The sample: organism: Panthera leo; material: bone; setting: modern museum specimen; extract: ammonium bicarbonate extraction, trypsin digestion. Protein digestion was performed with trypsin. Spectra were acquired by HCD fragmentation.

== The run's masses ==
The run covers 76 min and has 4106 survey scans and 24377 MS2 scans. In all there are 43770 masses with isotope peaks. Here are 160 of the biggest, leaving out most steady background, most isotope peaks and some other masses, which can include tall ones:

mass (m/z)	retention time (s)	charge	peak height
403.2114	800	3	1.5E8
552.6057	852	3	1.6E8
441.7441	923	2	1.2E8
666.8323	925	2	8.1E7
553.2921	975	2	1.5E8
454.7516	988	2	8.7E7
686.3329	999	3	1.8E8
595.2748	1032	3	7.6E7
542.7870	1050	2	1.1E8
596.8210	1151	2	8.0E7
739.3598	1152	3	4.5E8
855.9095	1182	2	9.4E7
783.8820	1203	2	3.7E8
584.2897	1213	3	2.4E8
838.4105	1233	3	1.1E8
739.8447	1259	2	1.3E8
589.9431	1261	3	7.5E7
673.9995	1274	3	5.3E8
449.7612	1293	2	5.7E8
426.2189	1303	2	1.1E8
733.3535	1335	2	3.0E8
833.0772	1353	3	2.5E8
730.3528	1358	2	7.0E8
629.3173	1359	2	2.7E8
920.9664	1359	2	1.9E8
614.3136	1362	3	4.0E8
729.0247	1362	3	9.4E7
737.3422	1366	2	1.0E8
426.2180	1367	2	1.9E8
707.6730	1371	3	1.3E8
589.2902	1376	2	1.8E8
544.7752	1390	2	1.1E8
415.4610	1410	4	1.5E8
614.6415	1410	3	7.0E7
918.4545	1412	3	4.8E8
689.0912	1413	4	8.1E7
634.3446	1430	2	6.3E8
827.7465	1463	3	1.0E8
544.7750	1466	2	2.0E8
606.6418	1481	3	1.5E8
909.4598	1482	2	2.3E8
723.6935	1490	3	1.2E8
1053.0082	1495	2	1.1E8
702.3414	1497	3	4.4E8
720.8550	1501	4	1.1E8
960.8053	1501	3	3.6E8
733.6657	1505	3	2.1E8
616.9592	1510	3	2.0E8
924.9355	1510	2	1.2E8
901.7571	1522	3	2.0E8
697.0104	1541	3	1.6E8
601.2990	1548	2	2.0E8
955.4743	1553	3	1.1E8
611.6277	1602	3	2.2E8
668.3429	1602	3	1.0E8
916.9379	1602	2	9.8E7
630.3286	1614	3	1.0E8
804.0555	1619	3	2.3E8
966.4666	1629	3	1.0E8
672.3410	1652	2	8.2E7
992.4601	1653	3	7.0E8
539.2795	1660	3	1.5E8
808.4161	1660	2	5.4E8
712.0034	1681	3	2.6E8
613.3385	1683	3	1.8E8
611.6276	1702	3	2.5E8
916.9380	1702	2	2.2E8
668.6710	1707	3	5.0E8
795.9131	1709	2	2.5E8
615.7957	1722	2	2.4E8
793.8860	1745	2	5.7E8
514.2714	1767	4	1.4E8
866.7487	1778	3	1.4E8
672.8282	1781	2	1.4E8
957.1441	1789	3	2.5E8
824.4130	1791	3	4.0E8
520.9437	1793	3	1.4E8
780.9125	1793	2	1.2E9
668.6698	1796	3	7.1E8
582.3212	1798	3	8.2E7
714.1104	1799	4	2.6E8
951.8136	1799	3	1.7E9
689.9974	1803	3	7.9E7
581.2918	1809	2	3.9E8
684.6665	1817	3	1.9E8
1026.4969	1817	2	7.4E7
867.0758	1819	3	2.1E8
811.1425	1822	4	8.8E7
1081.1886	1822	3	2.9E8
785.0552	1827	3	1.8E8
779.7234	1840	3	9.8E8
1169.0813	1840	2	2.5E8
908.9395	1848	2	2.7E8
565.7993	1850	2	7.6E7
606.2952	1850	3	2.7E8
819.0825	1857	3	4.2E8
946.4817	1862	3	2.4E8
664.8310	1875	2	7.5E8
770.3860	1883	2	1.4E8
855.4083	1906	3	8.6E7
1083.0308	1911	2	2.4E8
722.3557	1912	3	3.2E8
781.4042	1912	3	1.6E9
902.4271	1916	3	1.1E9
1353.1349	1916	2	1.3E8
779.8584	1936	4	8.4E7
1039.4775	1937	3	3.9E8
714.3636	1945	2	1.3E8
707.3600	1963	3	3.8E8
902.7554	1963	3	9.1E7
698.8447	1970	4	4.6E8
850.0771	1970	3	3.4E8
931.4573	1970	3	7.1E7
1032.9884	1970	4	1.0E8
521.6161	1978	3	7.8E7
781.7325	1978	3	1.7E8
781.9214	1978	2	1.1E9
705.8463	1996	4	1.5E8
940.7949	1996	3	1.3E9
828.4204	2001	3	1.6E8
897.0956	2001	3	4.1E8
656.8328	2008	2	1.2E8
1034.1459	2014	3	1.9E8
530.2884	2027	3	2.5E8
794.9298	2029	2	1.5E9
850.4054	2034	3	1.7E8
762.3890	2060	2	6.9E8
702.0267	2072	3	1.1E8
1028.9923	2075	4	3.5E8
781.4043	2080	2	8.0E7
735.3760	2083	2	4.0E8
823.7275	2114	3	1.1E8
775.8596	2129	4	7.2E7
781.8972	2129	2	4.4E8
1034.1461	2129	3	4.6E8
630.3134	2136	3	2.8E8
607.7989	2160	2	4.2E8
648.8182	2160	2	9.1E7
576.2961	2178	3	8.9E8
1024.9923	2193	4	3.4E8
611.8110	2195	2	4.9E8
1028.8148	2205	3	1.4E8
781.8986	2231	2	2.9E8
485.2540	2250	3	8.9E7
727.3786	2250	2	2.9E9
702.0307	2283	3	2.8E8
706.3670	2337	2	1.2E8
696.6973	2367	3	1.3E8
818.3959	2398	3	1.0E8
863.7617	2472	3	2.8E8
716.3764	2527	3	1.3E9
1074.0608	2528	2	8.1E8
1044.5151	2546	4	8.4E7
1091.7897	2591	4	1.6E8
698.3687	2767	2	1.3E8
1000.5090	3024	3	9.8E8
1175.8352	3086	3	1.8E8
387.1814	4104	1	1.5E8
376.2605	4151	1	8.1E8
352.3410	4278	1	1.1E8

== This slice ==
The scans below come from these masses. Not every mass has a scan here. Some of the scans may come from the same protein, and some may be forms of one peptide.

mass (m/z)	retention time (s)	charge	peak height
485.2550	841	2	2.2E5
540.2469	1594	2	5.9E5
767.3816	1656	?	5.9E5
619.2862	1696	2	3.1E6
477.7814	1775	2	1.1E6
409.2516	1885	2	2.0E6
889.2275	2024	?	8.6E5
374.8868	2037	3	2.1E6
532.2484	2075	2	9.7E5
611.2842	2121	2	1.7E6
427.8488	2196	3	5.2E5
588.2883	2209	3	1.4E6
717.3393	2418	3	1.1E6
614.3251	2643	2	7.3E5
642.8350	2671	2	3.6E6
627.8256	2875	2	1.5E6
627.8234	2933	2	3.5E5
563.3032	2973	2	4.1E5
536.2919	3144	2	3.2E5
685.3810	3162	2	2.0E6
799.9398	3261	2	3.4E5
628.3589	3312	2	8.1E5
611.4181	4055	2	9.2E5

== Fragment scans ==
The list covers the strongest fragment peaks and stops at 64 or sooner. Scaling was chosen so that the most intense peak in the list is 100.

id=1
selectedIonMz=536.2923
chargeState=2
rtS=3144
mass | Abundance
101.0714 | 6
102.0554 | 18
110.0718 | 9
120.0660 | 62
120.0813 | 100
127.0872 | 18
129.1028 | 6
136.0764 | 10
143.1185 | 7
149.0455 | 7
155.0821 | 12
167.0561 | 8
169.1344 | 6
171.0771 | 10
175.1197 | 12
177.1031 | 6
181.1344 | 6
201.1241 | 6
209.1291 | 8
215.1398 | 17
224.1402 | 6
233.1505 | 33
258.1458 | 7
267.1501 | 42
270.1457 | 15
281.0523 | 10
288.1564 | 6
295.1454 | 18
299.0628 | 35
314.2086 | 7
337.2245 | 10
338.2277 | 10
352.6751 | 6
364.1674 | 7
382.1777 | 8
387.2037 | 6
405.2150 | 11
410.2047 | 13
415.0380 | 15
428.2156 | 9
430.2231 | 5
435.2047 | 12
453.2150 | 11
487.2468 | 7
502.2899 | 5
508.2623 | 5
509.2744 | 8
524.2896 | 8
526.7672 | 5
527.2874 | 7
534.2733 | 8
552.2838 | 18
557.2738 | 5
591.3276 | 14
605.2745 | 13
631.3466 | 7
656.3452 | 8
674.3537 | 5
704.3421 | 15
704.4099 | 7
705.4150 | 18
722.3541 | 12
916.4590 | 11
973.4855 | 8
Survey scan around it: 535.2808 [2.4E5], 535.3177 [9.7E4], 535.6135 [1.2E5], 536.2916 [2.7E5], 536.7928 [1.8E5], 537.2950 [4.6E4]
Peptide call: FFSAVSTVLT
Confidence in the match: 0.99
Next best: none close
Source protein: Hemoglobin subunit alpha (HBA, P18975, Panthera leo) (or a close relative)
What each peak is:
120.0660 → y1
233.1505 → y2
295.1454 → b2
382.1777 → b3
453.2150 → b4
552.2838 → b5
102.0554 → y1-H2O
215.1398 → y2-H2O
314.2086 → y3-H2O
502.2899 → y5-H2O
364.1674 → b3-H2O
435.2047 → b4-H2O
534.2733 → b5-H2O
722.3541 → b7-H2O
267.1501 → a2
524.2896 → a5
527.2874 → precursor-H2O++
201.1241 → internal-TV
258.1458 → internal-SAV
270.1457 → internal-VST-H2O
288.1564 → internal-VST
405.2150 → internal-FSAV
120.0813 → immonium F

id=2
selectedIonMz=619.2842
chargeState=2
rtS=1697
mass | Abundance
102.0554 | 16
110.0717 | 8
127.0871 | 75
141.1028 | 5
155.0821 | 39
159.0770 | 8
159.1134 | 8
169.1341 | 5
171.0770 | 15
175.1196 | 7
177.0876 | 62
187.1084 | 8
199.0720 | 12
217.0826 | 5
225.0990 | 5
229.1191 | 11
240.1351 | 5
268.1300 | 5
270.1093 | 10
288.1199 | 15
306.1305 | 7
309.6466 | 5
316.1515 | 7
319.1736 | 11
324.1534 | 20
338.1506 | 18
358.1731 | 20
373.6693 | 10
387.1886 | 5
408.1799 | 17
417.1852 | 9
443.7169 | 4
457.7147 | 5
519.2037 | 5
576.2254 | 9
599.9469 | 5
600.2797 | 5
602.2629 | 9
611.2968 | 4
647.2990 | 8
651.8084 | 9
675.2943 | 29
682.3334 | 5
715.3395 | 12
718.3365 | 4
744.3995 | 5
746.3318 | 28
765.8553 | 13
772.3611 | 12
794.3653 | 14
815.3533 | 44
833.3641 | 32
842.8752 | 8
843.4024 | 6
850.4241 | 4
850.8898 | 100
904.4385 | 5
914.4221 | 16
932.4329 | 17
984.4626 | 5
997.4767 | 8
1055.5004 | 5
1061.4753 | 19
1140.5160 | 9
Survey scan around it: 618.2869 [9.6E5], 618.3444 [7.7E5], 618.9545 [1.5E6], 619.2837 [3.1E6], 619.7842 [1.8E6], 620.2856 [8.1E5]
Peptide call: HSFM[+15.9949]GVASVESA
Confidence in the match: 0.98
Next best: none close
Source protein: Alpha-2-HS-glycoprotein (AHSG, A0A8C8WQ10, Panthera leo)
What each peak is:
177.0876 → y2
306.1305 → y3
225.0990 → b2
519.2037 → b4
576.2254 → b5
675.2943 → b6
338.1506 → b6++
746.3318 → b7
373.6693 → b7++
833.3641 → b8
417.1852 → b8++
932.4329 → b9
1061.4753 → b10
159.0770 → y2-H2O
288.1199 → y3-H2O
387.1886 → y4-H2O
611.2968 → b6-CH4SO
682.3334 → b7-CH4SO
815.3533 → b8-H2O
408.1799 → b8-H2O++
914.4221 → b9-H2O
457.7147 → b9-H2O++
997.4767 → b10-CH4SO
647.2990 → a6
718.3365 → a7
904.4385 → a9
159.1134 → internal-SV-CO
187.1084 → internal-SV
199.0720 → internal-ES-H2O
217.0826 → internal-ES
229.1191 → internal-VE
316.1515 → internal-SVE
102.0554 → immonium E
110.0717 → immonium H

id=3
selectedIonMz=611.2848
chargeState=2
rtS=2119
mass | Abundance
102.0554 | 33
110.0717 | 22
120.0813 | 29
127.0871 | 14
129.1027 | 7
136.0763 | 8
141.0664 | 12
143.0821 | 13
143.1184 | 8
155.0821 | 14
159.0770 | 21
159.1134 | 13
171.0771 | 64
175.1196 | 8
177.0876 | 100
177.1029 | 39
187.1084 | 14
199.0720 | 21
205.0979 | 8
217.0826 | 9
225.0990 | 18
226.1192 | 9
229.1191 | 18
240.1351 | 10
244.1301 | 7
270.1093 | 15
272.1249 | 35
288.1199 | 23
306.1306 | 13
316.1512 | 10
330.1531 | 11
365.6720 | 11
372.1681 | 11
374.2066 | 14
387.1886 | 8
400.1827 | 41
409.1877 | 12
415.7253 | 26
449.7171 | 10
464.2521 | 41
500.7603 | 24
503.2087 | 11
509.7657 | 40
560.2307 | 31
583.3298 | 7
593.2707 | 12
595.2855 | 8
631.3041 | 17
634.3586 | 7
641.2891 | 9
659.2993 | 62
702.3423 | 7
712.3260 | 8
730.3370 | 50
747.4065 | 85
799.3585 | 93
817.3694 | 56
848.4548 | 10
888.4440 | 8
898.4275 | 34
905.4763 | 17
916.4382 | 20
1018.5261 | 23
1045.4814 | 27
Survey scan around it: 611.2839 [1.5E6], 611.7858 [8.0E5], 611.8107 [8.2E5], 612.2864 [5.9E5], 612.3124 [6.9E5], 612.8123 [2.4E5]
Against scan 2, the neutral mass is about 16.00 Da lighter. The peaks in common include that scan's b2, y2 and y3. Shifted by that mass, divided by the ion's charge: that scan's b4 to 503.2087, b5 to 560.2307, b6 to 659.2993, b6++ to 330.1531, b7 to 730.3370.
Peptide call: HSFMGVASVESA
Confidence in the match: 0.99
Next best: none close
Source protein: Alpha-2-HS-glycoprotein (AHSG, A0A8C8WQ10, Panthera leo)
What each peak is:
177.0876 → y2
306.1306 → y3
225.0990 → b2
372.1681 → b3
503.2087 → b4
560.2307 → b5
659.2993 → b6
330.1531 → b6++
730.3370 → b7
365.6720 → b7++
817.3694 → b8
409.1877 → b8++
916.4382 → b9
1045.4814 → b10
159.0770 → y2-H2O
288.1199 → y3-H2O
387.1886 → y4-H2O
641.2891 → b6-H2O
712.3260 → b7-H2O
799.3585 → b8-H2O
400.1827 → b8-H2O++
898.4275 → b9-H2O
449.7171 → b9-H2O++
631.3041 → a6
702.3423 → a7
888.4440 → a9
159.1134 → internal-SV-CO
187.1084 → internal-SV
199.0720 → internal-ES-H2O
217.0826 → internal-ES
229.1191 → internal-VE
316.1512 → internal-SVE
102.0554 → immonium E
110.0717 → immonium H
120.0813 → immonium F

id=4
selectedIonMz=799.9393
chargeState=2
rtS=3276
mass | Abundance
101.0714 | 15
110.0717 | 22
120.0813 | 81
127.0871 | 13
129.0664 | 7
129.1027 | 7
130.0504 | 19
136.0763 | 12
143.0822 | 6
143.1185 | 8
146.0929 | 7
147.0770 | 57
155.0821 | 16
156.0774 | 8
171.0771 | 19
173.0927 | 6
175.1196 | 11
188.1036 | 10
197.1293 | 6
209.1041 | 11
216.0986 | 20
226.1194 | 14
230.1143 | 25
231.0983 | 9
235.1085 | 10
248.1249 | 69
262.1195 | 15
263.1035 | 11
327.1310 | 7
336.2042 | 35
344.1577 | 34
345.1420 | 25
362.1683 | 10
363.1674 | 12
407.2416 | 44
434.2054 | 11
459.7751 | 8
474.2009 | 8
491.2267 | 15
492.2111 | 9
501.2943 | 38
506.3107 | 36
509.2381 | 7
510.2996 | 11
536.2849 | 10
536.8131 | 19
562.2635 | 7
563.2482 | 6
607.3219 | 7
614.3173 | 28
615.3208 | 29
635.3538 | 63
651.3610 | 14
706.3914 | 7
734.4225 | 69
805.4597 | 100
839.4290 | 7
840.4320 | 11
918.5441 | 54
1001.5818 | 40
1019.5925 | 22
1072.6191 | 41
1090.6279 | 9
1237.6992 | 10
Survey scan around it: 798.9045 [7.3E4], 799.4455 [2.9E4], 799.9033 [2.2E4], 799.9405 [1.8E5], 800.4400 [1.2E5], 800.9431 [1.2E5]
Peptide call: VVHAVEVALTAFNTQ
Confidence in the match: 0.90
Next best: none close
Source protein: Alpha-2-HS-glycoprotein (AHSG, A0A8C8WQ10, Panthera leo)
What each peak is:
147.0770 → y1
248.1249 → y2
362.1683 → y3
509.2381 → y4
336.2042 → b3
407.2416 → b4
506.3107 → b5
635.3538 → b6
734.4225 → b7
805.4597 → b8
918.5441 → b9
459.7751 → b9++
1019.5925 → b10
510.2996 → b10++
1090.6279 → b11
1237.6992 → b12
129.0664 → y1-H2O
130.0504 → y1-NH3
230.1143 → y2-H2O
231.0983 → y2-NH3
344.1577 → y3-H2O
345.1420 → y3-NH3
491.2267 → y4-H2O
492.2111 → y4-NH3
562.2635 → y5-H2O
563.2482 → y5-NH3
1001.5818 → b10-H2O
501.2943 → b10-H2O++
1072.6191 → b11-H2O
536.8131 → b11-H2O++
155.0821 → internal-TA-H2O
173.0927 → internal-TA
188.1036 → internal-NT-CO
209.1041 → internal-HA
216.0986 → internal-NT
262.1195 → internal-FN
363.1674 → internal-FNT
434.2054 → internal-TAFN
101.0714 → immonium Q
110.0717 → immonium H
120.0813 → immonium F

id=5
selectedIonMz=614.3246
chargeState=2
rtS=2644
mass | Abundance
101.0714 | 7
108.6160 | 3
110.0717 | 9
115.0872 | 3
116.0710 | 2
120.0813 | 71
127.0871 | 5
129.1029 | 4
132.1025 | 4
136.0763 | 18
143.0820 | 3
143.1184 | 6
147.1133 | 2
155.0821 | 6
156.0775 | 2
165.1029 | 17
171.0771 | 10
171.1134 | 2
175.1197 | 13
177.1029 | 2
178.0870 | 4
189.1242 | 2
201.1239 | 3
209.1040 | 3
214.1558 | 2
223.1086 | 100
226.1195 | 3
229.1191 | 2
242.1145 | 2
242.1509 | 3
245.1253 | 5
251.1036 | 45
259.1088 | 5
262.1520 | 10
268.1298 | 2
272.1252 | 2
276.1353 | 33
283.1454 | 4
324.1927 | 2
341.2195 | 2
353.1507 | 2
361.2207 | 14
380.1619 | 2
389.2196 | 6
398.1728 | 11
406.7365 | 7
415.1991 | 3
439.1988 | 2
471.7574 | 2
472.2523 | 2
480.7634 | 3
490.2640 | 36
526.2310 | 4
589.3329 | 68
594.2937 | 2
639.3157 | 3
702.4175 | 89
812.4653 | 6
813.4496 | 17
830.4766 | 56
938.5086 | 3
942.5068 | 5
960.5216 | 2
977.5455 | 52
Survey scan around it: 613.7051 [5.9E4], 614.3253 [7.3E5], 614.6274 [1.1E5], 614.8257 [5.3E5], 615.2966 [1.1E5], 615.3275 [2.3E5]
Peptide call: SYFQLVEVSR
Confidence in the match: 0.99
Next best: none close
Source protein: Alpha-2-HS-glycoprotein (AHSG, A0A8C8WQ10, Panthera leo)
What each peak is:
175.1197 → y1
262.1520 → y2
361.2207 → y3
490.2640 → y4
589.3329 → y5
702.4175 → y6
830.4766 → y7
977.5455 → y8
251.1036 → b2
398.1728 → b3
526.2310 → b4
639.3157 → b5
245.1253 → y2-NH3
472.2523 → y4-H2O
812.4653 → y7-H2O
813.4496 → y7-NH3
406.7365 → y7-H2O++
960.5216 → y8-NH3
480.7634 → y8-NH3++
380.1619 → b3-H2O
223.1086 → a2
201.1239 → internal-VE-CO
214.1558 → internal-QL-CO
229.1191 → internal-VE
242.1509 → internal-QL
276.1353 → internal-FQ
341.2195 → internal-QLV
389.2196 → internal-FQL
439.1988 → internal-YFQ
101.0714 → immonium Q
120.0813 → immonium F
136.0763 → immonium Y

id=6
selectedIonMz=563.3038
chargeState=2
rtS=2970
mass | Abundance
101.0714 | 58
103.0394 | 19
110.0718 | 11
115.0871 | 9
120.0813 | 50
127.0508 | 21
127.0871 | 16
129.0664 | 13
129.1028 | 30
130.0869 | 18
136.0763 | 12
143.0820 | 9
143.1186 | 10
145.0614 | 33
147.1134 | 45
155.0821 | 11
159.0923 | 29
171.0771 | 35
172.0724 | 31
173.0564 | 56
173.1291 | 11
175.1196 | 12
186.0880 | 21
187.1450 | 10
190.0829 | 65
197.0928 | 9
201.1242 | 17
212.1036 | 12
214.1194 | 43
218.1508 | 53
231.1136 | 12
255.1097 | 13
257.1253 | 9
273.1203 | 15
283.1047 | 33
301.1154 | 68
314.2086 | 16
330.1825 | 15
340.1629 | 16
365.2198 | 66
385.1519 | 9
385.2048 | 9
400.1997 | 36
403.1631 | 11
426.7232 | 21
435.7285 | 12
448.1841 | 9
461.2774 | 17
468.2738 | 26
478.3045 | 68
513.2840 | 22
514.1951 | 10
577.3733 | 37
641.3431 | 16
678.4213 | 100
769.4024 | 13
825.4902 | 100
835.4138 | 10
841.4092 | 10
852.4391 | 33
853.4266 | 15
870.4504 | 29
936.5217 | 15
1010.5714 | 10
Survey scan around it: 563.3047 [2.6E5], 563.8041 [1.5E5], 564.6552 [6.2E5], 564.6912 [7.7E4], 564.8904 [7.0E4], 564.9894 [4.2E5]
Peptide call: DGQFTVLFAK
Confidence in the match: 0.99
Next best: none close
Source protein: Alpha-2-HS-glycoprotein (AHSG, A0A8C8WQ10, Panthera leo)
What each peak is:
147.1134 → y1
218.1508 → y2
365.2198 → y3
478.3045 → y4
577.3733 → y5
678.4213 → y6
825.4902 → y7
1010.5714 → y9
173.0564 → b2
301.1154 → b3
448.1841 → b4
129.1028 → y1-H2O
130.0869 → y1-NH3
201.1242 → y2-NH3
461.2774 → y4-NH3
936.5217 → y8-NH3
468.2738 → y8-H2O++
283.1047 → b3-H2O
145.0614 → a2
273.1203 → a3
186.0880 → internal-GQ
314.2086 → internal-TVL
101.0714 → immonium Q
120.0813 → immonium F

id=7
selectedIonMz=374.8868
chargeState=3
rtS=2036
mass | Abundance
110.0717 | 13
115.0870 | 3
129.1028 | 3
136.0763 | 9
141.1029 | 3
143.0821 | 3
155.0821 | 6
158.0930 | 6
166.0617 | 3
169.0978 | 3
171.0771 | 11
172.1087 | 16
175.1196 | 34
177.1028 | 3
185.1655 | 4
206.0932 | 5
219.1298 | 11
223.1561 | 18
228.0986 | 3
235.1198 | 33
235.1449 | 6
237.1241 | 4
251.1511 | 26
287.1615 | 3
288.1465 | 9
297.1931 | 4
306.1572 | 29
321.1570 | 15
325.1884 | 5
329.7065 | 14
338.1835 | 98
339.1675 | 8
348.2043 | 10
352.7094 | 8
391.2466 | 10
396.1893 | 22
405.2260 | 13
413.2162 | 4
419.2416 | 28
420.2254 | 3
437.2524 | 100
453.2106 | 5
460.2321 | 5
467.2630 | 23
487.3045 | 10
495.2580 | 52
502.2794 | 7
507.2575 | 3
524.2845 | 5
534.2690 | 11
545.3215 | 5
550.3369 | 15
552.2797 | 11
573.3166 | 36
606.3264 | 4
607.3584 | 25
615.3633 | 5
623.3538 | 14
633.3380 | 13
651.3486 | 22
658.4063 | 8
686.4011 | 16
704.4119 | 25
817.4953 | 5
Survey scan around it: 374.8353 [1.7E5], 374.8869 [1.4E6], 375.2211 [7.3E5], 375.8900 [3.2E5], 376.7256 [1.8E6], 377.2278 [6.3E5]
Peptide call: APHIPGLVYR
Confidence in the match: 0.99
Next best: none close
Source protein: Alpha-2-HS-glycoprotein (AHSG, A0A8C8WQ10, Panthera leo)
What each peak is:
175.1196 → y1
338.1835 → y2
437.2524 → y3
219.1298 → y3++
550.3369 → y4
607.3584 → y5
704.4119 → y6
352.7094 → y6++
817.4953 → y7
169.0978 → b2
306.1572 → b3
419.2416 → b4
573.3166 → b6
287.1615 → b6++
686.4011 → b7
158.0930 → y1-NH3
321.1570 → y2-NH3
420.2254 → y3-NH3
288.1465 → b3-H2O
141.1029 → a2
391.2466 → a4
545.3215 → a6
658.4063 → a7
155.0821 → internal-PG
223.1561 → internal-HI-CO
235.1198 → internal-PH
251.1511 → internal-HI
348.2043 → internal-PHI
405.2260 → internal-HIPG
502.2794 → internal-PHIPG
615.3633 → internal-PHIPGL
110.0717 → immonium H
136.0763 → immonium Y

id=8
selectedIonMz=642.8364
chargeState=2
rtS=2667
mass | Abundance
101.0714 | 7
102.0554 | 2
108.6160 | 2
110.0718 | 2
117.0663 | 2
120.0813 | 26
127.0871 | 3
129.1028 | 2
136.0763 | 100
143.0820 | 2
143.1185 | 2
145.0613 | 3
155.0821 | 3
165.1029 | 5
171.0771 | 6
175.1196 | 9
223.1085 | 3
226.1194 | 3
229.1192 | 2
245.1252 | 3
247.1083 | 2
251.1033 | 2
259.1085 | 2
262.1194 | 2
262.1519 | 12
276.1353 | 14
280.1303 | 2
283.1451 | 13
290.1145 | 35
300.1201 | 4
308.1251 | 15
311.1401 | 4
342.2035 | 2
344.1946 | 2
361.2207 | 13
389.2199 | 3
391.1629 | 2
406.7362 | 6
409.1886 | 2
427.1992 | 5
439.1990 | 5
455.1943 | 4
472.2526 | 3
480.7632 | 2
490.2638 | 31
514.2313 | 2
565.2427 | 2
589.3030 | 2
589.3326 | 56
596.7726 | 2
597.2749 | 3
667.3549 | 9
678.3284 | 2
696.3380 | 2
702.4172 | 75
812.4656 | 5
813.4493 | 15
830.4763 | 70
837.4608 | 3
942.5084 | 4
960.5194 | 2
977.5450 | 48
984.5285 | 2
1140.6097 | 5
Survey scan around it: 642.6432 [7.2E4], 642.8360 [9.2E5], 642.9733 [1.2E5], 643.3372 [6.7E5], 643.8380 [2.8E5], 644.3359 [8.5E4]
Against scan 5, this peptide measures about 57.02 Da heavier. Shared peaks include scan 5's y1, y2, y3, y4, y5, y6, y7 and y8. Shifted by that mass: scan 5's b2 to 308.1251 (b3 here), b3 to 455.1943 (b4 here), b5 to 696.3380 (b6 here).
Peptide call: GSYFQLVEVSR
Confidence in the match: 0.99
Next best: none close
Source protein: Alpha-2-HS-glycoprotein (AHSG, A0A8C8WQ10, Panthera leo)
What each peak is:
175.1196 → y1
262.1519 → y2
361.2207 → y3
490.2638 → y4
589.3326 → y5
702.4172 → y6
830.4763 → y7
977.5450 → y8
1140.6097 → y9
145.0613 → b2
308.1251 → b3
455.1943 → b4
696.3380 → b6
245.1252 → y2-NH3
344.1946 → y3-NH3
472.2526 → y4-H2O
812.4656 → y7-H2O
813.4493 → y7-NH3
406.7362 → y7-H2O++
960.5194 → y8-NH3
480.7632 → y8-NH3++
290.1145 → b3-H2O
565.2427 → b5-H2O
678.3284 → b6-H2O
117.0663 → a2
280.1303 → a3
427.1992 → a4
223.1085 → internal-SY-CO
229.1192 → internal-VE
251.1033 → internal-SY
276.1353 → internal-FQ
283.1451 → internal-YF-CO
311.1401 → internal-YF
342.2035 → internal-LVE
389.2199 → internal-FQL
439.1990 → internal-YFQ
101.0714 → immonium Q
102.0554 → immonium E
120.0813 → immonium F
136.0763 → immonium Y

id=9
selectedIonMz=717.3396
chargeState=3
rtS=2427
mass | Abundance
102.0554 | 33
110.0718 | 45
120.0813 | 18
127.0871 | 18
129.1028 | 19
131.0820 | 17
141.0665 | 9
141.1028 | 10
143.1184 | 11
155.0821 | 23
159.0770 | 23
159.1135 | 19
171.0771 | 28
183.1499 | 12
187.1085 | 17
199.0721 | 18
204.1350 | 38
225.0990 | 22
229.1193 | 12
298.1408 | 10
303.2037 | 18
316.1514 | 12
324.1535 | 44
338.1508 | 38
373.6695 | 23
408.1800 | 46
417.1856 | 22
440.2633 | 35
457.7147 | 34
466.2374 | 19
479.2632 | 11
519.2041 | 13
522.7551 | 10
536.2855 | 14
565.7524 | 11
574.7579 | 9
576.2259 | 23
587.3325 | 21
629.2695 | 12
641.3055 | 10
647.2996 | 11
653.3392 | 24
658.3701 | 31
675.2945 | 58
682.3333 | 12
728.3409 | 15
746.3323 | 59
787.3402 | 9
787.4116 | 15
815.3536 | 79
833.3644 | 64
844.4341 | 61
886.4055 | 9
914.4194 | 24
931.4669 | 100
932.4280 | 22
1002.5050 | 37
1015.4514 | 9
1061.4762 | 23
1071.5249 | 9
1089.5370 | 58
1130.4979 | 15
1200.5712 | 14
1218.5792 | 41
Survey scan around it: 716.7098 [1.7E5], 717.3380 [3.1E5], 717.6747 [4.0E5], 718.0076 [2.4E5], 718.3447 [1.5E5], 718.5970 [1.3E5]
Against scan 2, this peptide measures about 912.44 Da heavier. Shared peaks include that scan's b6, b6++, b7, b7++, b8, b8++, b9 and b10. Shifted by that mass: scan 2's y2 to 1089.5370 (y11 here), y3 to 1218.5792 (y12 here).
Peptide call: HSFM[+15.9949]GVASVESASGEAFHVGK
Confidence in the match: 0.99
Next best: none close
Source protein: Alpha-2-HS-glycoprotein (AHSG, A0A8C8WQ10, Panthera leo)
What each peak is:
204.1350 → y2
303.2037 → y3
440.2633 → y4
587.3325 → y5
658.3701 → y6
787.4116 → y7
844.4341 → y8
931.4669 → y9
466.2374 → y9++
1002.5050 → y10
1089.5370 → y11
1218.5792 → y12
225.0990 → b2
519.2041 → b4
576.2259 → b5
675.2945 → b6
338.1508 → b6++
746.3323 → b7
373.6695 → b7++
833.3644 → b8
417.1856 → b8++
932.4280 → b9
1061.4762 → b10
574.7579 → b11++
129.1028 → y1-H2O
187.1085 → y2-NH3
1071.5249 → y11-H2O
1200.5712 → y12-H2O
682.3333 → b7-CH4SO
815.3536 → b8-H2O
408.1800 → b8-H2O++
914.4194 → b9-H2O
457.7147 → b9-H2O++
1130.4979 → b11-H2O
565.7524 → b11-H2O++
647.2996 → a6
131.0820 → internal-AS-CO
141.0665 → internal-AS-H2O
159.0770 → internal-AS
229.1193 → internal-VE
298.1408 → internal-SVE-H2O
316.1514 → internal-SVE
102.0554 → immonium E
110.0718 → immonium H
120.0813 → immonium F

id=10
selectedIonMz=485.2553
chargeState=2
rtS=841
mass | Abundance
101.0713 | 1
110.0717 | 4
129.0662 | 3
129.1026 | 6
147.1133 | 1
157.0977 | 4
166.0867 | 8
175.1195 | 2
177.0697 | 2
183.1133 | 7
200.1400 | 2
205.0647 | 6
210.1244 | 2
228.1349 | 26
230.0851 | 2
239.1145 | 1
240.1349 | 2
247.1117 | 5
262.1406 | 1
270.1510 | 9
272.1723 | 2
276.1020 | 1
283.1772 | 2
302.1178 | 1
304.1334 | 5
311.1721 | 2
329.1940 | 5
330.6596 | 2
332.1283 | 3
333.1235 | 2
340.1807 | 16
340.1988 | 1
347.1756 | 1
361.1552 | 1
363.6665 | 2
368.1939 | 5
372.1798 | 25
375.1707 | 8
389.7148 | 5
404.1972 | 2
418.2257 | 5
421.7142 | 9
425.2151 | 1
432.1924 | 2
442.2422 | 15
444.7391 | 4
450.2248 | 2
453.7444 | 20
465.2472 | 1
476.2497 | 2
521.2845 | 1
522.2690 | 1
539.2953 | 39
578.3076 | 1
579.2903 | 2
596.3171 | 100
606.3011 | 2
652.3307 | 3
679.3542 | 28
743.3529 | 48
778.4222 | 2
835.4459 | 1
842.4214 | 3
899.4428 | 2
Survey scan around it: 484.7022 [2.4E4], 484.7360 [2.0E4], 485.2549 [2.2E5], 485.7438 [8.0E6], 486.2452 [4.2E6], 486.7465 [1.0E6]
Peptide call: no peptide assigned

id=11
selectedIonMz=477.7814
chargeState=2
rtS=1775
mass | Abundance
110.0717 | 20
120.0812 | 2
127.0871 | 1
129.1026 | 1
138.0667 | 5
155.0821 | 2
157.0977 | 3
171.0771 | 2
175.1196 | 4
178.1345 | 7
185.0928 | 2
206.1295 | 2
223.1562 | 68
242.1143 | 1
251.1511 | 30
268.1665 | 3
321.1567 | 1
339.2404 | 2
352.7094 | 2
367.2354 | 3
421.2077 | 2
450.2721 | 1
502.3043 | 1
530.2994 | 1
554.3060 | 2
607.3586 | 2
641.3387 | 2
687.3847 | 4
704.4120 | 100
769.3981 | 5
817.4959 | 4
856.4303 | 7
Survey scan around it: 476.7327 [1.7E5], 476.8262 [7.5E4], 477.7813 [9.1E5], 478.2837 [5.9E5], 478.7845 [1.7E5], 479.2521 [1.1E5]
Compared with scan 7, this peptide measures about 168.09 Da lighter. The peaks in common include scan 7's y1, y5, y6, y6++ and y7. Shifted by that mass: that scan's b4 to 251.1511 (b2 here).
Peptide call: HIPGLVYR
Confidence in the match: 0.98
Next best: none close
Source protein: Alpha-2-HS-glycoprotein (AHSG, A0A8C8WQ10, Panthera leo)
What each peak is:
175.1196 → y1
607.3586 → y5
704.4120 → y6
352.7094 → y6++
817.4959 → y7
251.1511 → b2
321.1567 → y2-NH3
687.3847 → y6-NH3
223.1562 → a2
127.0871 → internal-PG-CO
155.0821 → internal-PG
268.1665 → internal-IPG
367.2354 → internal-PGLV
530.2994 → internal-PGLVY
110.0717 → immonium H

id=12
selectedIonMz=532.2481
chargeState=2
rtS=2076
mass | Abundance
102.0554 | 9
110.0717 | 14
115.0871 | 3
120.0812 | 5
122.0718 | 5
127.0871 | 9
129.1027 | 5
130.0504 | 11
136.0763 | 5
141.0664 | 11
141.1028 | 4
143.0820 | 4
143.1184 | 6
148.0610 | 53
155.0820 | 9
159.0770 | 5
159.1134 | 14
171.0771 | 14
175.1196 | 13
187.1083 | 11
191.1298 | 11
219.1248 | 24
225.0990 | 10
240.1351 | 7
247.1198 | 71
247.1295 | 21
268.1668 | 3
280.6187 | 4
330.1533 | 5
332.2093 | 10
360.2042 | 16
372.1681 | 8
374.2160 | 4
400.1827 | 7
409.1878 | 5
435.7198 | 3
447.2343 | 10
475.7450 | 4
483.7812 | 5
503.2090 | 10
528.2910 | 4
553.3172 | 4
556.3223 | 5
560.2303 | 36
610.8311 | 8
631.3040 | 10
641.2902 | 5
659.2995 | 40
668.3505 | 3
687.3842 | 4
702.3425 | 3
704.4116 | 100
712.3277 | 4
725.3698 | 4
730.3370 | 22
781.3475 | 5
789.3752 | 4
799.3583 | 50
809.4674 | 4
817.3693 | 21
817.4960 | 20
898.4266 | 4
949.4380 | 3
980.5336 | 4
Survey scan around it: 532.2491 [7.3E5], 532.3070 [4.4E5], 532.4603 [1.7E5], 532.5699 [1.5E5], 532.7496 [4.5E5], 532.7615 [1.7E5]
Relative to scan 3, the neutral mass is about 158.07 Da lighter. Recurring here: that scan's b3, b4, b5, b6, b6++, b7, b8 and b8++. Shifted by that mass: scan 3's y3 to 148.0610 (y1 here).
Peptide call: HSFMGVASVE
Confidence in the match: 0.99
Next best: none close
Source protein: Alpha-2-HS-glycoprotein (AHSG, A0A8C8WQ10, Panthera leo)
What each peak is:
148.0610 → y1
247.1295 → y2
225.0990 → b2
372.1681 → b3
503.2090 → b4
560.2303 → b5
280.6187 → b5++
659.2995 → b6
330.1533 → b6++
730.3370 → b7
817.3693 → b8
409.1878 → b8++
130.0504 → y1-H2O
641.2902 → b6-H2O
712.3277 → b7-H2O
799.3583 → b8-H2O
400.1827 → b8-H2O++
898.4266 → b9-H2O
631.3040 → a6
702.3425 → a7
789.3752 → a8
141.0664 → internal-AS-H2O
159.0770 → internal-AS
159.1134 → internal-SV-CO
187.1083 → internal-SV
102.0554 → immonium E
110.0717 → immonium H
120.0812 → immonium F

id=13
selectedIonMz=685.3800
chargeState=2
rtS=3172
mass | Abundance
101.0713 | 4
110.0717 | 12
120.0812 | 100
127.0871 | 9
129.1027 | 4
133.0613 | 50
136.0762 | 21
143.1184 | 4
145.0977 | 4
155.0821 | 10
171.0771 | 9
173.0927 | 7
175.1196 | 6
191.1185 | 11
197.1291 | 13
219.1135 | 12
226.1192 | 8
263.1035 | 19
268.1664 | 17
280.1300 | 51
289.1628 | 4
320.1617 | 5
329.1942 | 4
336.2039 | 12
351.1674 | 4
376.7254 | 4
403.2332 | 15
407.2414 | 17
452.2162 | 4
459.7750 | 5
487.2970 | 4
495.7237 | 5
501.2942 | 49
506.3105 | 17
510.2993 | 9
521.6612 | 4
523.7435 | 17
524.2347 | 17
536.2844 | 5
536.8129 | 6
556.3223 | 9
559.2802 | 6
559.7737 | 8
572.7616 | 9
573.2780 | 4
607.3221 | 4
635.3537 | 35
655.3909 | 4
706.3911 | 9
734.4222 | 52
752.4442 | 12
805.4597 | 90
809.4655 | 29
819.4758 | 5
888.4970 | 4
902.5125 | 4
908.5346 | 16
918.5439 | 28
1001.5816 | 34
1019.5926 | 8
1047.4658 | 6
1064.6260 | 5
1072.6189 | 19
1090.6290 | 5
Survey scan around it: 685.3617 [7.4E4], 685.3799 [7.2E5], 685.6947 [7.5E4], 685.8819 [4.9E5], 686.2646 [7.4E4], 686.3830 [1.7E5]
Relative to scan 4, the neutral mass is about 229.12 Da lighter. Shared peaks include scan 4's b6, b7, b8, b9, b9++, b10, b10++ and b11.
Peptide call: VVHAVEVALTAFN
Confidence in the match: 0.99
Next best: none close
Source protein: Alpha-2-HS-glycoprotein (AHSG, A0A8C8WQ10, Panthera leo)
What each peak is:
133.0613 → y1
280.1300 → y2
351.1674 → y3
452.2162 → y4
336.2039 → b3
407.2414 → b4
506.3105 → b5
635.3537 → b6
734.4222 → b7
805.4597 → b8
403.2332 → b8++
918.5439 → b9
459.7750 → b9++
1019.5926 → b10
510.2993 → b10++
1090.6290 → b11
263.1035 → y2-NH3
1001.5816 → b10-H2O
501.2942 → b10-H2O++
1072.6189 → b11-H2O
536.8129 → b11-H2O++
145.0977 → internal-TA-CO
155.0821 → internal-TA-H2O
173.0927 → internal-TA
191.1185 → internal-AF-CO
219.1135 → internal-AF
320.1617 → internal-TAF
110.0717 → immonium H
120.0812 → immonium F

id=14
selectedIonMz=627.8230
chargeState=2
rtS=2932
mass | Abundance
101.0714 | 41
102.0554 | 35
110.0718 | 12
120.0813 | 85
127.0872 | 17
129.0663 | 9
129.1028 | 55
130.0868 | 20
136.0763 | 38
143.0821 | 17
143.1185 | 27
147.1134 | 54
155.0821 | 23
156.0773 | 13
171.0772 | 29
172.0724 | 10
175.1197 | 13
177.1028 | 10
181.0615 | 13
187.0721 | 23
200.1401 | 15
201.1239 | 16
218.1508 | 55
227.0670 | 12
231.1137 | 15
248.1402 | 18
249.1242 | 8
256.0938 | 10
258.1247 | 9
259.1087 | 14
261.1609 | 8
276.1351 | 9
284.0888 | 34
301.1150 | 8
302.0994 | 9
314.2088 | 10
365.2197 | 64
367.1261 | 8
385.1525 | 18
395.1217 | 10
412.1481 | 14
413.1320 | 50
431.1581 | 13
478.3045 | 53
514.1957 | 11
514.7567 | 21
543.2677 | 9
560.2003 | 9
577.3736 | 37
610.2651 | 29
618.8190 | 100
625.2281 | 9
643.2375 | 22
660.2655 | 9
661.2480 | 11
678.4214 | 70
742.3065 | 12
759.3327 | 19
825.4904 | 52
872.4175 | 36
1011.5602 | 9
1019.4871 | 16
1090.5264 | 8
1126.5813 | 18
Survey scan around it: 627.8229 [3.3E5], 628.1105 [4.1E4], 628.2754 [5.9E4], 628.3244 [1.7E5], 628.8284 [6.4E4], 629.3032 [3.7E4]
Against scan 6, the neutral mass is about 129.04 Da heavier. Recurring here: scan 6's y1, y2, y3, y4, y5, y6 and y7.
Peptide call: QDGQ[+0.9840]FTVLFAK
Confidence in the match: 0.95
Next best: none close
Source protein: Alpha-2-HS-glycoprotein (AHSG, A0A8C8WQ10, Panthera leo)
What each peak is:
147.1134 → y1
218.1508 → y2
365.2197 → y3
478.3045 → y4
577.3736 → y5
678.4214 → y6
825.4904 → y7
1011.5602 → y9
1126.5813 → y10
301.1150 → b3
129.1028 → y1-H2O
130.0868 → y1-NH3
200.1401 → y2-H2O
201.1239 → y2-NH3
227.0670 → b2-NH3
284.0888 → b3-NH3
412.1481 → b4-H2O
413.1320 → b4-NH3
560.2003 → b5-NH3
660.2655 → b6-H2O
661.2480 → b6-NH3
759.3327 → b7-H2O
872.4175 → b8-H2O
1019.4871 → b9-H2O
1090.5264 → b10-H2O
101.0714 → a1
618.8190 → precursor-H2O++
187.0721 → internal-GQ[+0.9840]
231.1137 → internal-FT-H2O
249.1242 → internal-FT
261.1609 → internal-LF
302.0994 → internal-DGQ[+0.9840]
314.2088 → internal-TVL
120.0813 → immonium F

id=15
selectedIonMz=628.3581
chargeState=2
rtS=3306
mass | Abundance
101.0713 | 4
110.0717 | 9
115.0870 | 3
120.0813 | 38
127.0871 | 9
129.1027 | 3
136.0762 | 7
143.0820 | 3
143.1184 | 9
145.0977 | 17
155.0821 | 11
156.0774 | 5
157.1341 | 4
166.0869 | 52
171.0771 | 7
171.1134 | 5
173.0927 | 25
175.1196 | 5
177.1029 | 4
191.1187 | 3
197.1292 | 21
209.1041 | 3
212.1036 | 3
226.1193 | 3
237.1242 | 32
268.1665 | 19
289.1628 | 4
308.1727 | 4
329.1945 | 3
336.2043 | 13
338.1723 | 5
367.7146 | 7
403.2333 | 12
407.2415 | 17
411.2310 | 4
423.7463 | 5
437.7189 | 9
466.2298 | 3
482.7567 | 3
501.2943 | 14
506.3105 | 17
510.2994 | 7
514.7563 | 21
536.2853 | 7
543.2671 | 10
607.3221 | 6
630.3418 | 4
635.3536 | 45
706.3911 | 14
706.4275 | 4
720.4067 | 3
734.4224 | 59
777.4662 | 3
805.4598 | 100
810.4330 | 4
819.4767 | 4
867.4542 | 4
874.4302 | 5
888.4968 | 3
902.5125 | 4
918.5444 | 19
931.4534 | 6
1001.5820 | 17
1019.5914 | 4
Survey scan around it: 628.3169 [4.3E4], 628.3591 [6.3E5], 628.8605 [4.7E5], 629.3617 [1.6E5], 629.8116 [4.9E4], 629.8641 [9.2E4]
Against scan 13, the neutral mass is about 114.04 Da lighter. Shared peaks include that scan's b5, b6, b7, b8, b8++, b9, b10 and b10++. Moved by the same mass: scan 13's y2 to 166.0869 (y1 here), y3 to 237.1242 (y2 here), y4 to 338.1723 (y3 here).
Peptide call: VVHAVEVALTAF
Confidence in the match: 0.99
Next best: none close
Source protein: Alpha-2-HS-glycoprotein (AHSG, A0A8C8WQ10, Panthera leo)
What each peak is:
166.0869 → y1
237.1242 → y2
338.1723 → y3
336.2043 → b3
407.2415 → b4
506.3105 → b5
635.3536 → b6
734.4224 → b7
367.7146 → b7++
805.4598 → b8
403.2333 → b8++
918.5444 → b9
1019.5914 → b10
510.2994 → b10++
1001.5820 → b10-H2O
501.2943 → b10-H2O++
706.4275 → a7
777.4662 → a8
143.1184 → internal-AV-CO
145.0977 → internal-TA-CO
155.0821 → internal-TA-H2O
171.1134 → internal-AV
173.0927 → internal-TA
209.1041 → internal-HA
308.1727 → internal-VHA
110.0717 → immonium H
120.0813 → immonium F

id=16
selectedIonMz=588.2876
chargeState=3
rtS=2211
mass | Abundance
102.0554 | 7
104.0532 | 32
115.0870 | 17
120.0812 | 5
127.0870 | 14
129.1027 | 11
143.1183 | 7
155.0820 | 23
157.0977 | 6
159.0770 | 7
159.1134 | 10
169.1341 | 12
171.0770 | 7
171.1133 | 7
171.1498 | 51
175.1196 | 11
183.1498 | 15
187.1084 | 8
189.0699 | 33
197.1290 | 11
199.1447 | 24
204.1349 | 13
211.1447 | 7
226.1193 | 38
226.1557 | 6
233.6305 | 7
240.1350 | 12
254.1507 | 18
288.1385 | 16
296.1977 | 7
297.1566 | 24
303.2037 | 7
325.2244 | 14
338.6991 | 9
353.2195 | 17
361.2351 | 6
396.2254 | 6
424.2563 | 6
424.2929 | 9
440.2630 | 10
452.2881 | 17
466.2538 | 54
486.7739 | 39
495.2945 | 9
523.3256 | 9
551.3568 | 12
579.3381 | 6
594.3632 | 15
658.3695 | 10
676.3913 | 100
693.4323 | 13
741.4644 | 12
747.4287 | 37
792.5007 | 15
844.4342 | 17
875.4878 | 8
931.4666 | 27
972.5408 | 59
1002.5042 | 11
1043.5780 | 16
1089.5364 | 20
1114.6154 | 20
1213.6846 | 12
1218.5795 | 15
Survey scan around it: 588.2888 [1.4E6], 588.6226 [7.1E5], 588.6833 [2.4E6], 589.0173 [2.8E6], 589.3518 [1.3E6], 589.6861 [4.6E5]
Against scan 9, this peptide measures about 387.16 Da lighter. The peaks in common include scan 9's y3, y4, y6, y8, y9, y10, y11 and y12. Shifted by that mass: scan 9's b5 to 189.0699 (b2 here), b6 to 288.1385 (b3 here).
Peptide call: MGVASVESASGEAFHVGK
Confidence in the match: 0.99
Next best: none close
Source protein: Alpha-2-HS-glycoprotein (AHSG, A0A8C8WQ10, Panthera leo)
What each peak is:
204.1349 → y2
303.2037 → y3
440.2630 → y4
658.3695 → y6
844.4342 → y8
931.4666 → y9
1002.5042 → y10
1089.5364 → y11
1218.5795 → y12
189.0699 → b2
288.1385 → b3
129.1027 → y1-H2O
187.1084 → y2-NH3
102.0554 → immonium E
104.0532 → immonium M
120.0812 → immonium F

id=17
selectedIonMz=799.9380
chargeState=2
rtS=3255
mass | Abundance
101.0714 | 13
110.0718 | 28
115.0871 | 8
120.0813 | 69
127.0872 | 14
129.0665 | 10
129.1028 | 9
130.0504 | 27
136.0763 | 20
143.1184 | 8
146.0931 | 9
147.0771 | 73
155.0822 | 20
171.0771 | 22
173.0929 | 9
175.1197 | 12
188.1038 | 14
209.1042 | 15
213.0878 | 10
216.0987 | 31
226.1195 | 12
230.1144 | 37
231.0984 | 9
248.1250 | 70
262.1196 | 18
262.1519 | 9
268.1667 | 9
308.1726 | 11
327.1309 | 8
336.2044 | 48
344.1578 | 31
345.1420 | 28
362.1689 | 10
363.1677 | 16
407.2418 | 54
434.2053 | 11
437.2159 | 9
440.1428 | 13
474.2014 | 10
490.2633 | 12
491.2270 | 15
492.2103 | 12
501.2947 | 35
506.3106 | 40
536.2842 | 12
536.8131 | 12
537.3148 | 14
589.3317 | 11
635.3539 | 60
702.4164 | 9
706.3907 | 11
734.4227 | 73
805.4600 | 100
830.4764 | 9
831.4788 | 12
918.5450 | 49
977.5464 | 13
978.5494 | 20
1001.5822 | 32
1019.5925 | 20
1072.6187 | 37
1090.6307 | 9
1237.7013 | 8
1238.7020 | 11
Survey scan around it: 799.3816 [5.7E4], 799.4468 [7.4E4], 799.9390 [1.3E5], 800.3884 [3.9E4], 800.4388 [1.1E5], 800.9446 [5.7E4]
Same precursor as scan 4 and at about the same time. Recurring here: scan 4's b8, b9, b10, b11, b12, y1, y2 and y3.
Peptide call: VVHAVEVALTAFNTQ
Confidence in the match: 0.99
Next best: none close
Source protein: Alpha-2-HS-glycoprotein (AHSG, A0A8C8WQ10, Panthera leo)
What each peak is:
147.0771 → y1
248.1250 → y2
362.1689 → y3
336.2044 → b3
407.2418 → b4
506.3106 → b5
635.3539 → b6
734.4227 → b7
805.4600 → b8
918.5450 → b9
1019.5925 → b10
1090.6307 → b11
1237.7013 → b12
129.0665 → y1-H2O
130.0504 → y1-NH3
230.1144 → y2-H2O
231.0984 → y2-NH3
344.1578 → y3-H2O
345.1420 → y3-NH3
491.2270 → y4-H2O
492.2103 → y4-NH3
1001.5822 → b10-H2O
501.2947 → b10-H2O++
1072.6187 → b11-H2O
536.8131 → b11-H2O++
155.0822 → internal-TA-H2O
173.0929 → internal-TA
188.1038 → internal-NT-CO
209.1042 → internal-HA
216.0987 → internal-NT
262.1196 → internal-FN
308.1726 → internal-VHA
363.1677 → internal-FNT
434.2053 → internal-TAFN
437.2159 → internal-HAVE
101.0714 → immonium Q
110.0718 → immonium H
120.0813 → immonium F
537.3148 → b11-H2O++ isotope
1238.7020 → b12 isotope

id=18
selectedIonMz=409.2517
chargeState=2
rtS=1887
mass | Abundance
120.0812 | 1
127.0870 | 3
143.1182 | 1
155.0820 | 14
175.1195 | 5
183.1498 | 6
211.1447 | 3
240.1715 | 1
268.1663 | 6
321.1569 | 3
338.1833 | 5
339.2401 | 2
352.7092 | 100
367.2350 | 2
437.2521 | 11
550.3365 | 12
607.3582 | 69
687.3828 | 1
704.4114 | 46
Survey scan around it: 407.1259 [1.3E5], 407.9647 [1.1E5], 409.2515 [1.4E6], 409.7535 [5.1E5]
Against scan 11, the neutral mass is about 137.06 Da lighter. Shared peaks include scan 11's y1, y5, y6 and y6++.
Peptide call: IPGLVYR
Confidence in the match: 0.99
Next best: none close
Source protein: Alpha-2-HS-glycoprotein (AHSG, A0A8C8WQ10, Panthera leo)
What each peak is:
175.1195 → y1
338.1833 → y2
437.2521 → y3
550.3365 → y4
607.3582 → y5
704.4114 → y6
352.7092 → y6++
211.1447 → b2
268.1663 → b3
321.1569 → y2-NH3
687.3828 → y6-NH3
183.1498 → a2
240.1715 → a3
127.0870 → internal-PG-CO
155.0820 → internal-PG
367.2350 → internal-PGLV

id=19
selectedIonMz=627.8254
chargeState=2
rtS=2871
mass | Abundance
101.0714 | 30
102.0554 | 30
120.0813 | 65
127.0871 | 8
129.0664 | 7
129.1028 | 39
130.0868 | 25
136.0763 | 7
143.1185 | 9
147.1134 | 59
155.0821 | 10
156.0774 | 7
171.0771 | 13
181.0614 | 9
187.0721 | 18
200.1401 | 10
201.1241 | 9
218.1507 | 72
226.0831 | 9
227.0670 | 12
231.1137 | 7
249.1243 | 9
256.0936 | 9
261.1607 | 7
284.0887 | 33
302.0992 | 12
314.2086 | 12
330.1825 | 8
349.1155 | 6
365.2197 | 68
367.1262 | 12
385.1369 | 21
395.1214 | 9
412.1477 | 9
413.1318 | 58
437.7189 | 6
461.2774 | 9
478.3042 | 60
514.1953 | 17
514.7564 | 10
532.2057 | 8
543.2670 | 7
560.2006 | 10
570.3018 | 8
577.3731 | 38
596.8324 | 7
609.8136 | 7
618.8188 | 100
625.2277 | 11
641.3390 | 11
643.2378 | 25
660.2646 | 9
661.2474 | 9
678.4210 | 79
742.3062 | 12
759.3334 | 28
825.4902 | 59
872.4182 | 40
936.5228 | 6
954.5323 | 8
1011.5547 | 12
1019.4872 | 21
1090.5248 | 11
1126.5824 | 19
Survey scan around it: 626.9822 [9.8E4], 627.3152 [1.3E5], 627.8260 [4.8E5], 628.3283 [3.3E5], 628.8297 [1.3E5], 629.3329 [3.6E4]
The same precursor as scan 14. Shared peaks include scan 14's y2, y3, y4, y5, y6, y7, y9 and y10.
Peptide call: QDGQ[+0.9840]FTVLFAK
Confidence in the match: 0.95
Next best: none close
Source protein: Alpha-2-HS-glycoprotein (AHSG, A0A8C8WQ10, Panthera leo)
What each peak is:
147.1134 → y1
218.1507 → y2
365.2197 → y3
478.3042 → y4
577.3731 → y5
678.4210 → y6
825.4902 → y7
954.5323 → y8
1011.5547 → y9
1126.5824 → y10
129.1028 → y1-H2O
130.0868 → y1-NH3
200.1401 → y2-H2O
201.1241 → y2-NH3
461.2774 → y4-NH3
936.5228 → y8-H2O
226.0831 → b2-H2O
227.0670 → b2-NH3
284.0887 → b3-NH3
412.1477 → b4-H2O
413.1318 → b4-NH3
560.2006 → b5-NH3
660.2646 → b6-H2O
661.2474 → b6-NH3
759.3334 → b7-H2O
872.4182 → b8-H2O
1019.4872 → b9-H2O
1090.5248 → b10-H2O
101.0714 → a1
618.8188 → precursor-H2O++
187.0721 → internal-GQ[+0.9840]
231.1137 → internal-FT-H2O
249.1243 → internal-FT
261.1607 → internal-LF
302.0992 → internal-DGQ[+0.9840]
314.2086 → internal-TVL
120.0813 → immonium F

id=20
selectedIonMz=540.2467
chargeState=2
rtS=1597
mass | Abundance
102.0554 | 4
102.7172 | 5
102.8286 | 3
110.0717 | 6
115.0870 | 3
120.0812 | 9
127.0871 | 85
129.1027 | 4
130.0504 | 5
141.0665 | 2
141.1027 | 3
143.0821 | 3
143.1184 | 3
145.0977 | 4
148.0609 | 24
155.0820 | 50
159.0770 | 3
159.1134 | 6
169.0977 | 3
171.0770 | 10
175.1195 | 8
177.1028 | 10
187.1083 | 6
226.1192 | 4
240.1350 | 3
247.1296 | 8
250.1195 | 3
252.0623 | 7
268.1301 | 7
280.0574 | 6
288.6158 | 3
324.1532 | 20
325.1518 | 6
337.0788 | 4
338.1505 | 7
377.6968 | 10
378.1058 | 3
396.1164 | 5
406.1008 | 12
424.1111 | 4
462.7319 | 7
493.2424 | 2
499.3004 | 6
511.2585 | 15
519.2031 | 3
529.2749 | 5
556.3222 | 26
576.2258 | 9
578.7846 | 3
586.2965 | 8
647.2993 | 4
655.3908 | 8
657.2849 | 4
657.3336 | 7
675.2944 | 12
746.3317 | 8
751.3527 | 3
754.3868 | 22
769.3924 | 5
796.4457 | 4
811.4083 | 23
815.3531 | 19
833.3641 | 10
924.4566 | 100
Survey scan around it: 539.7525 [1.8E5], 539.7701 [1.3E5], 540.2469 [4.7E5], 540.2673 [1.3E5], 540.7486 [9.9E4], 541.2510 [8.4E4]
Against scan 12, the neutral mass is about 16.00 Da heavier. Shared peaks include scan 12's y1 and y2. Shifted by that mass, divided by the ion's charge: scan 12's b4 to 519.2031, b5 to 576.2258, b5++ to 288.6158, b6 to 675.2944, b6++ to 338.1505.
Peptide call: HSFM[+15.9949]GVASVE
Confidence in the match: 0.95
Next best: none close
Source protein: Alpha-2-HS-glycoprotein (AHSG, A0A8C8WQ10, Panthera leo)
What each peak is:
148.0609 → y1
247.1296 → y2
519.2031 → b4
576.2258 → b5
288.6158 → b5++
675.2944 → b6
338.1505 → b6++
746.3317 → b7
833.3641 → b8
130.0504 → y1-H2O
657.2849 → b6-H2O
815.3531 → b8-H2O
647.2993 → a6
102.0554 → immonium E
110.0717 → immonium H
120.0812 → immonium F

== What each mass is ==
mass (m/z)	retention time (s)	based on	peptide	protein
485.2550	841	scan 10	no label	-
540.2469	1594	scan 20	HSFM[+15.9949]GVASVE	AHSG
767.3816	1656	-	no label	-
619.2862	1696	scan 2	HSFM[+15.9949]GVASVESA	AHSG
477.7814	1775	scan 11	HIPGLVYR	AHSG
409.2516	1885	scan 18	IPGLVYR	AHSG
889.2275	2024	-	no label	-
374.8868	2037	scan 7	APHIPGLVYR	AHSG
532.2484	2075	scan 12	HSFMGVASVE	AHSG
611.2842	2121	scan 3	HSFMGVASVESA	AHSG
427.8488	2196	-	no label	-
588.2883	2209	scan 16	MGVASVESASGEAFHVGK	AHSG
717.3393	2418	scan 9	HSFM[+15.9949]GVASVESASGEAFHVGK	AHSG
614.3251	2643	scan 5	SYFQLVEVSR	AHSG
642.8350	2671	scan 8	GSYFQLVEVSR	AHSG
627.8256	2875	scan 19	QDGQ[+0.9840]FTVLFAK	AHSG
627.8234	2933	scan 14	QDGQ[+0.9840]FTVLFAK	AHSG
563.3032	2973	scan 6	DGQFTVLFAK	AHSG
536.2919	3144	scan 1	FFSAVSTVLT	HBA (or a close relative)
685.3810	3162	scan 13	VVHAVEVALTAFN	AHSG
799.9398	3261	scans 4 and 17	VVHAVEVALTAFNTQ	AHSG
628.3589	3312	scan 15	VVHAVEVALTAF	AHSG
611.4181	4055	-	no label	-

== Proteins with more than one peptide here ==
- Scans 2, 3, 4, 5, 6, 7, 8, 9, 11, 12, 13, 14, 15, 16, 17, 18, 19 and 20: 14 peptides of Alpha-2-HS-glycoprotein (AHSG, A0A8C8WQ10, Panthera leo). These scans cover residues 19-28, 121-131, 160-174, 177-187 and 311-331 of its 360 residues.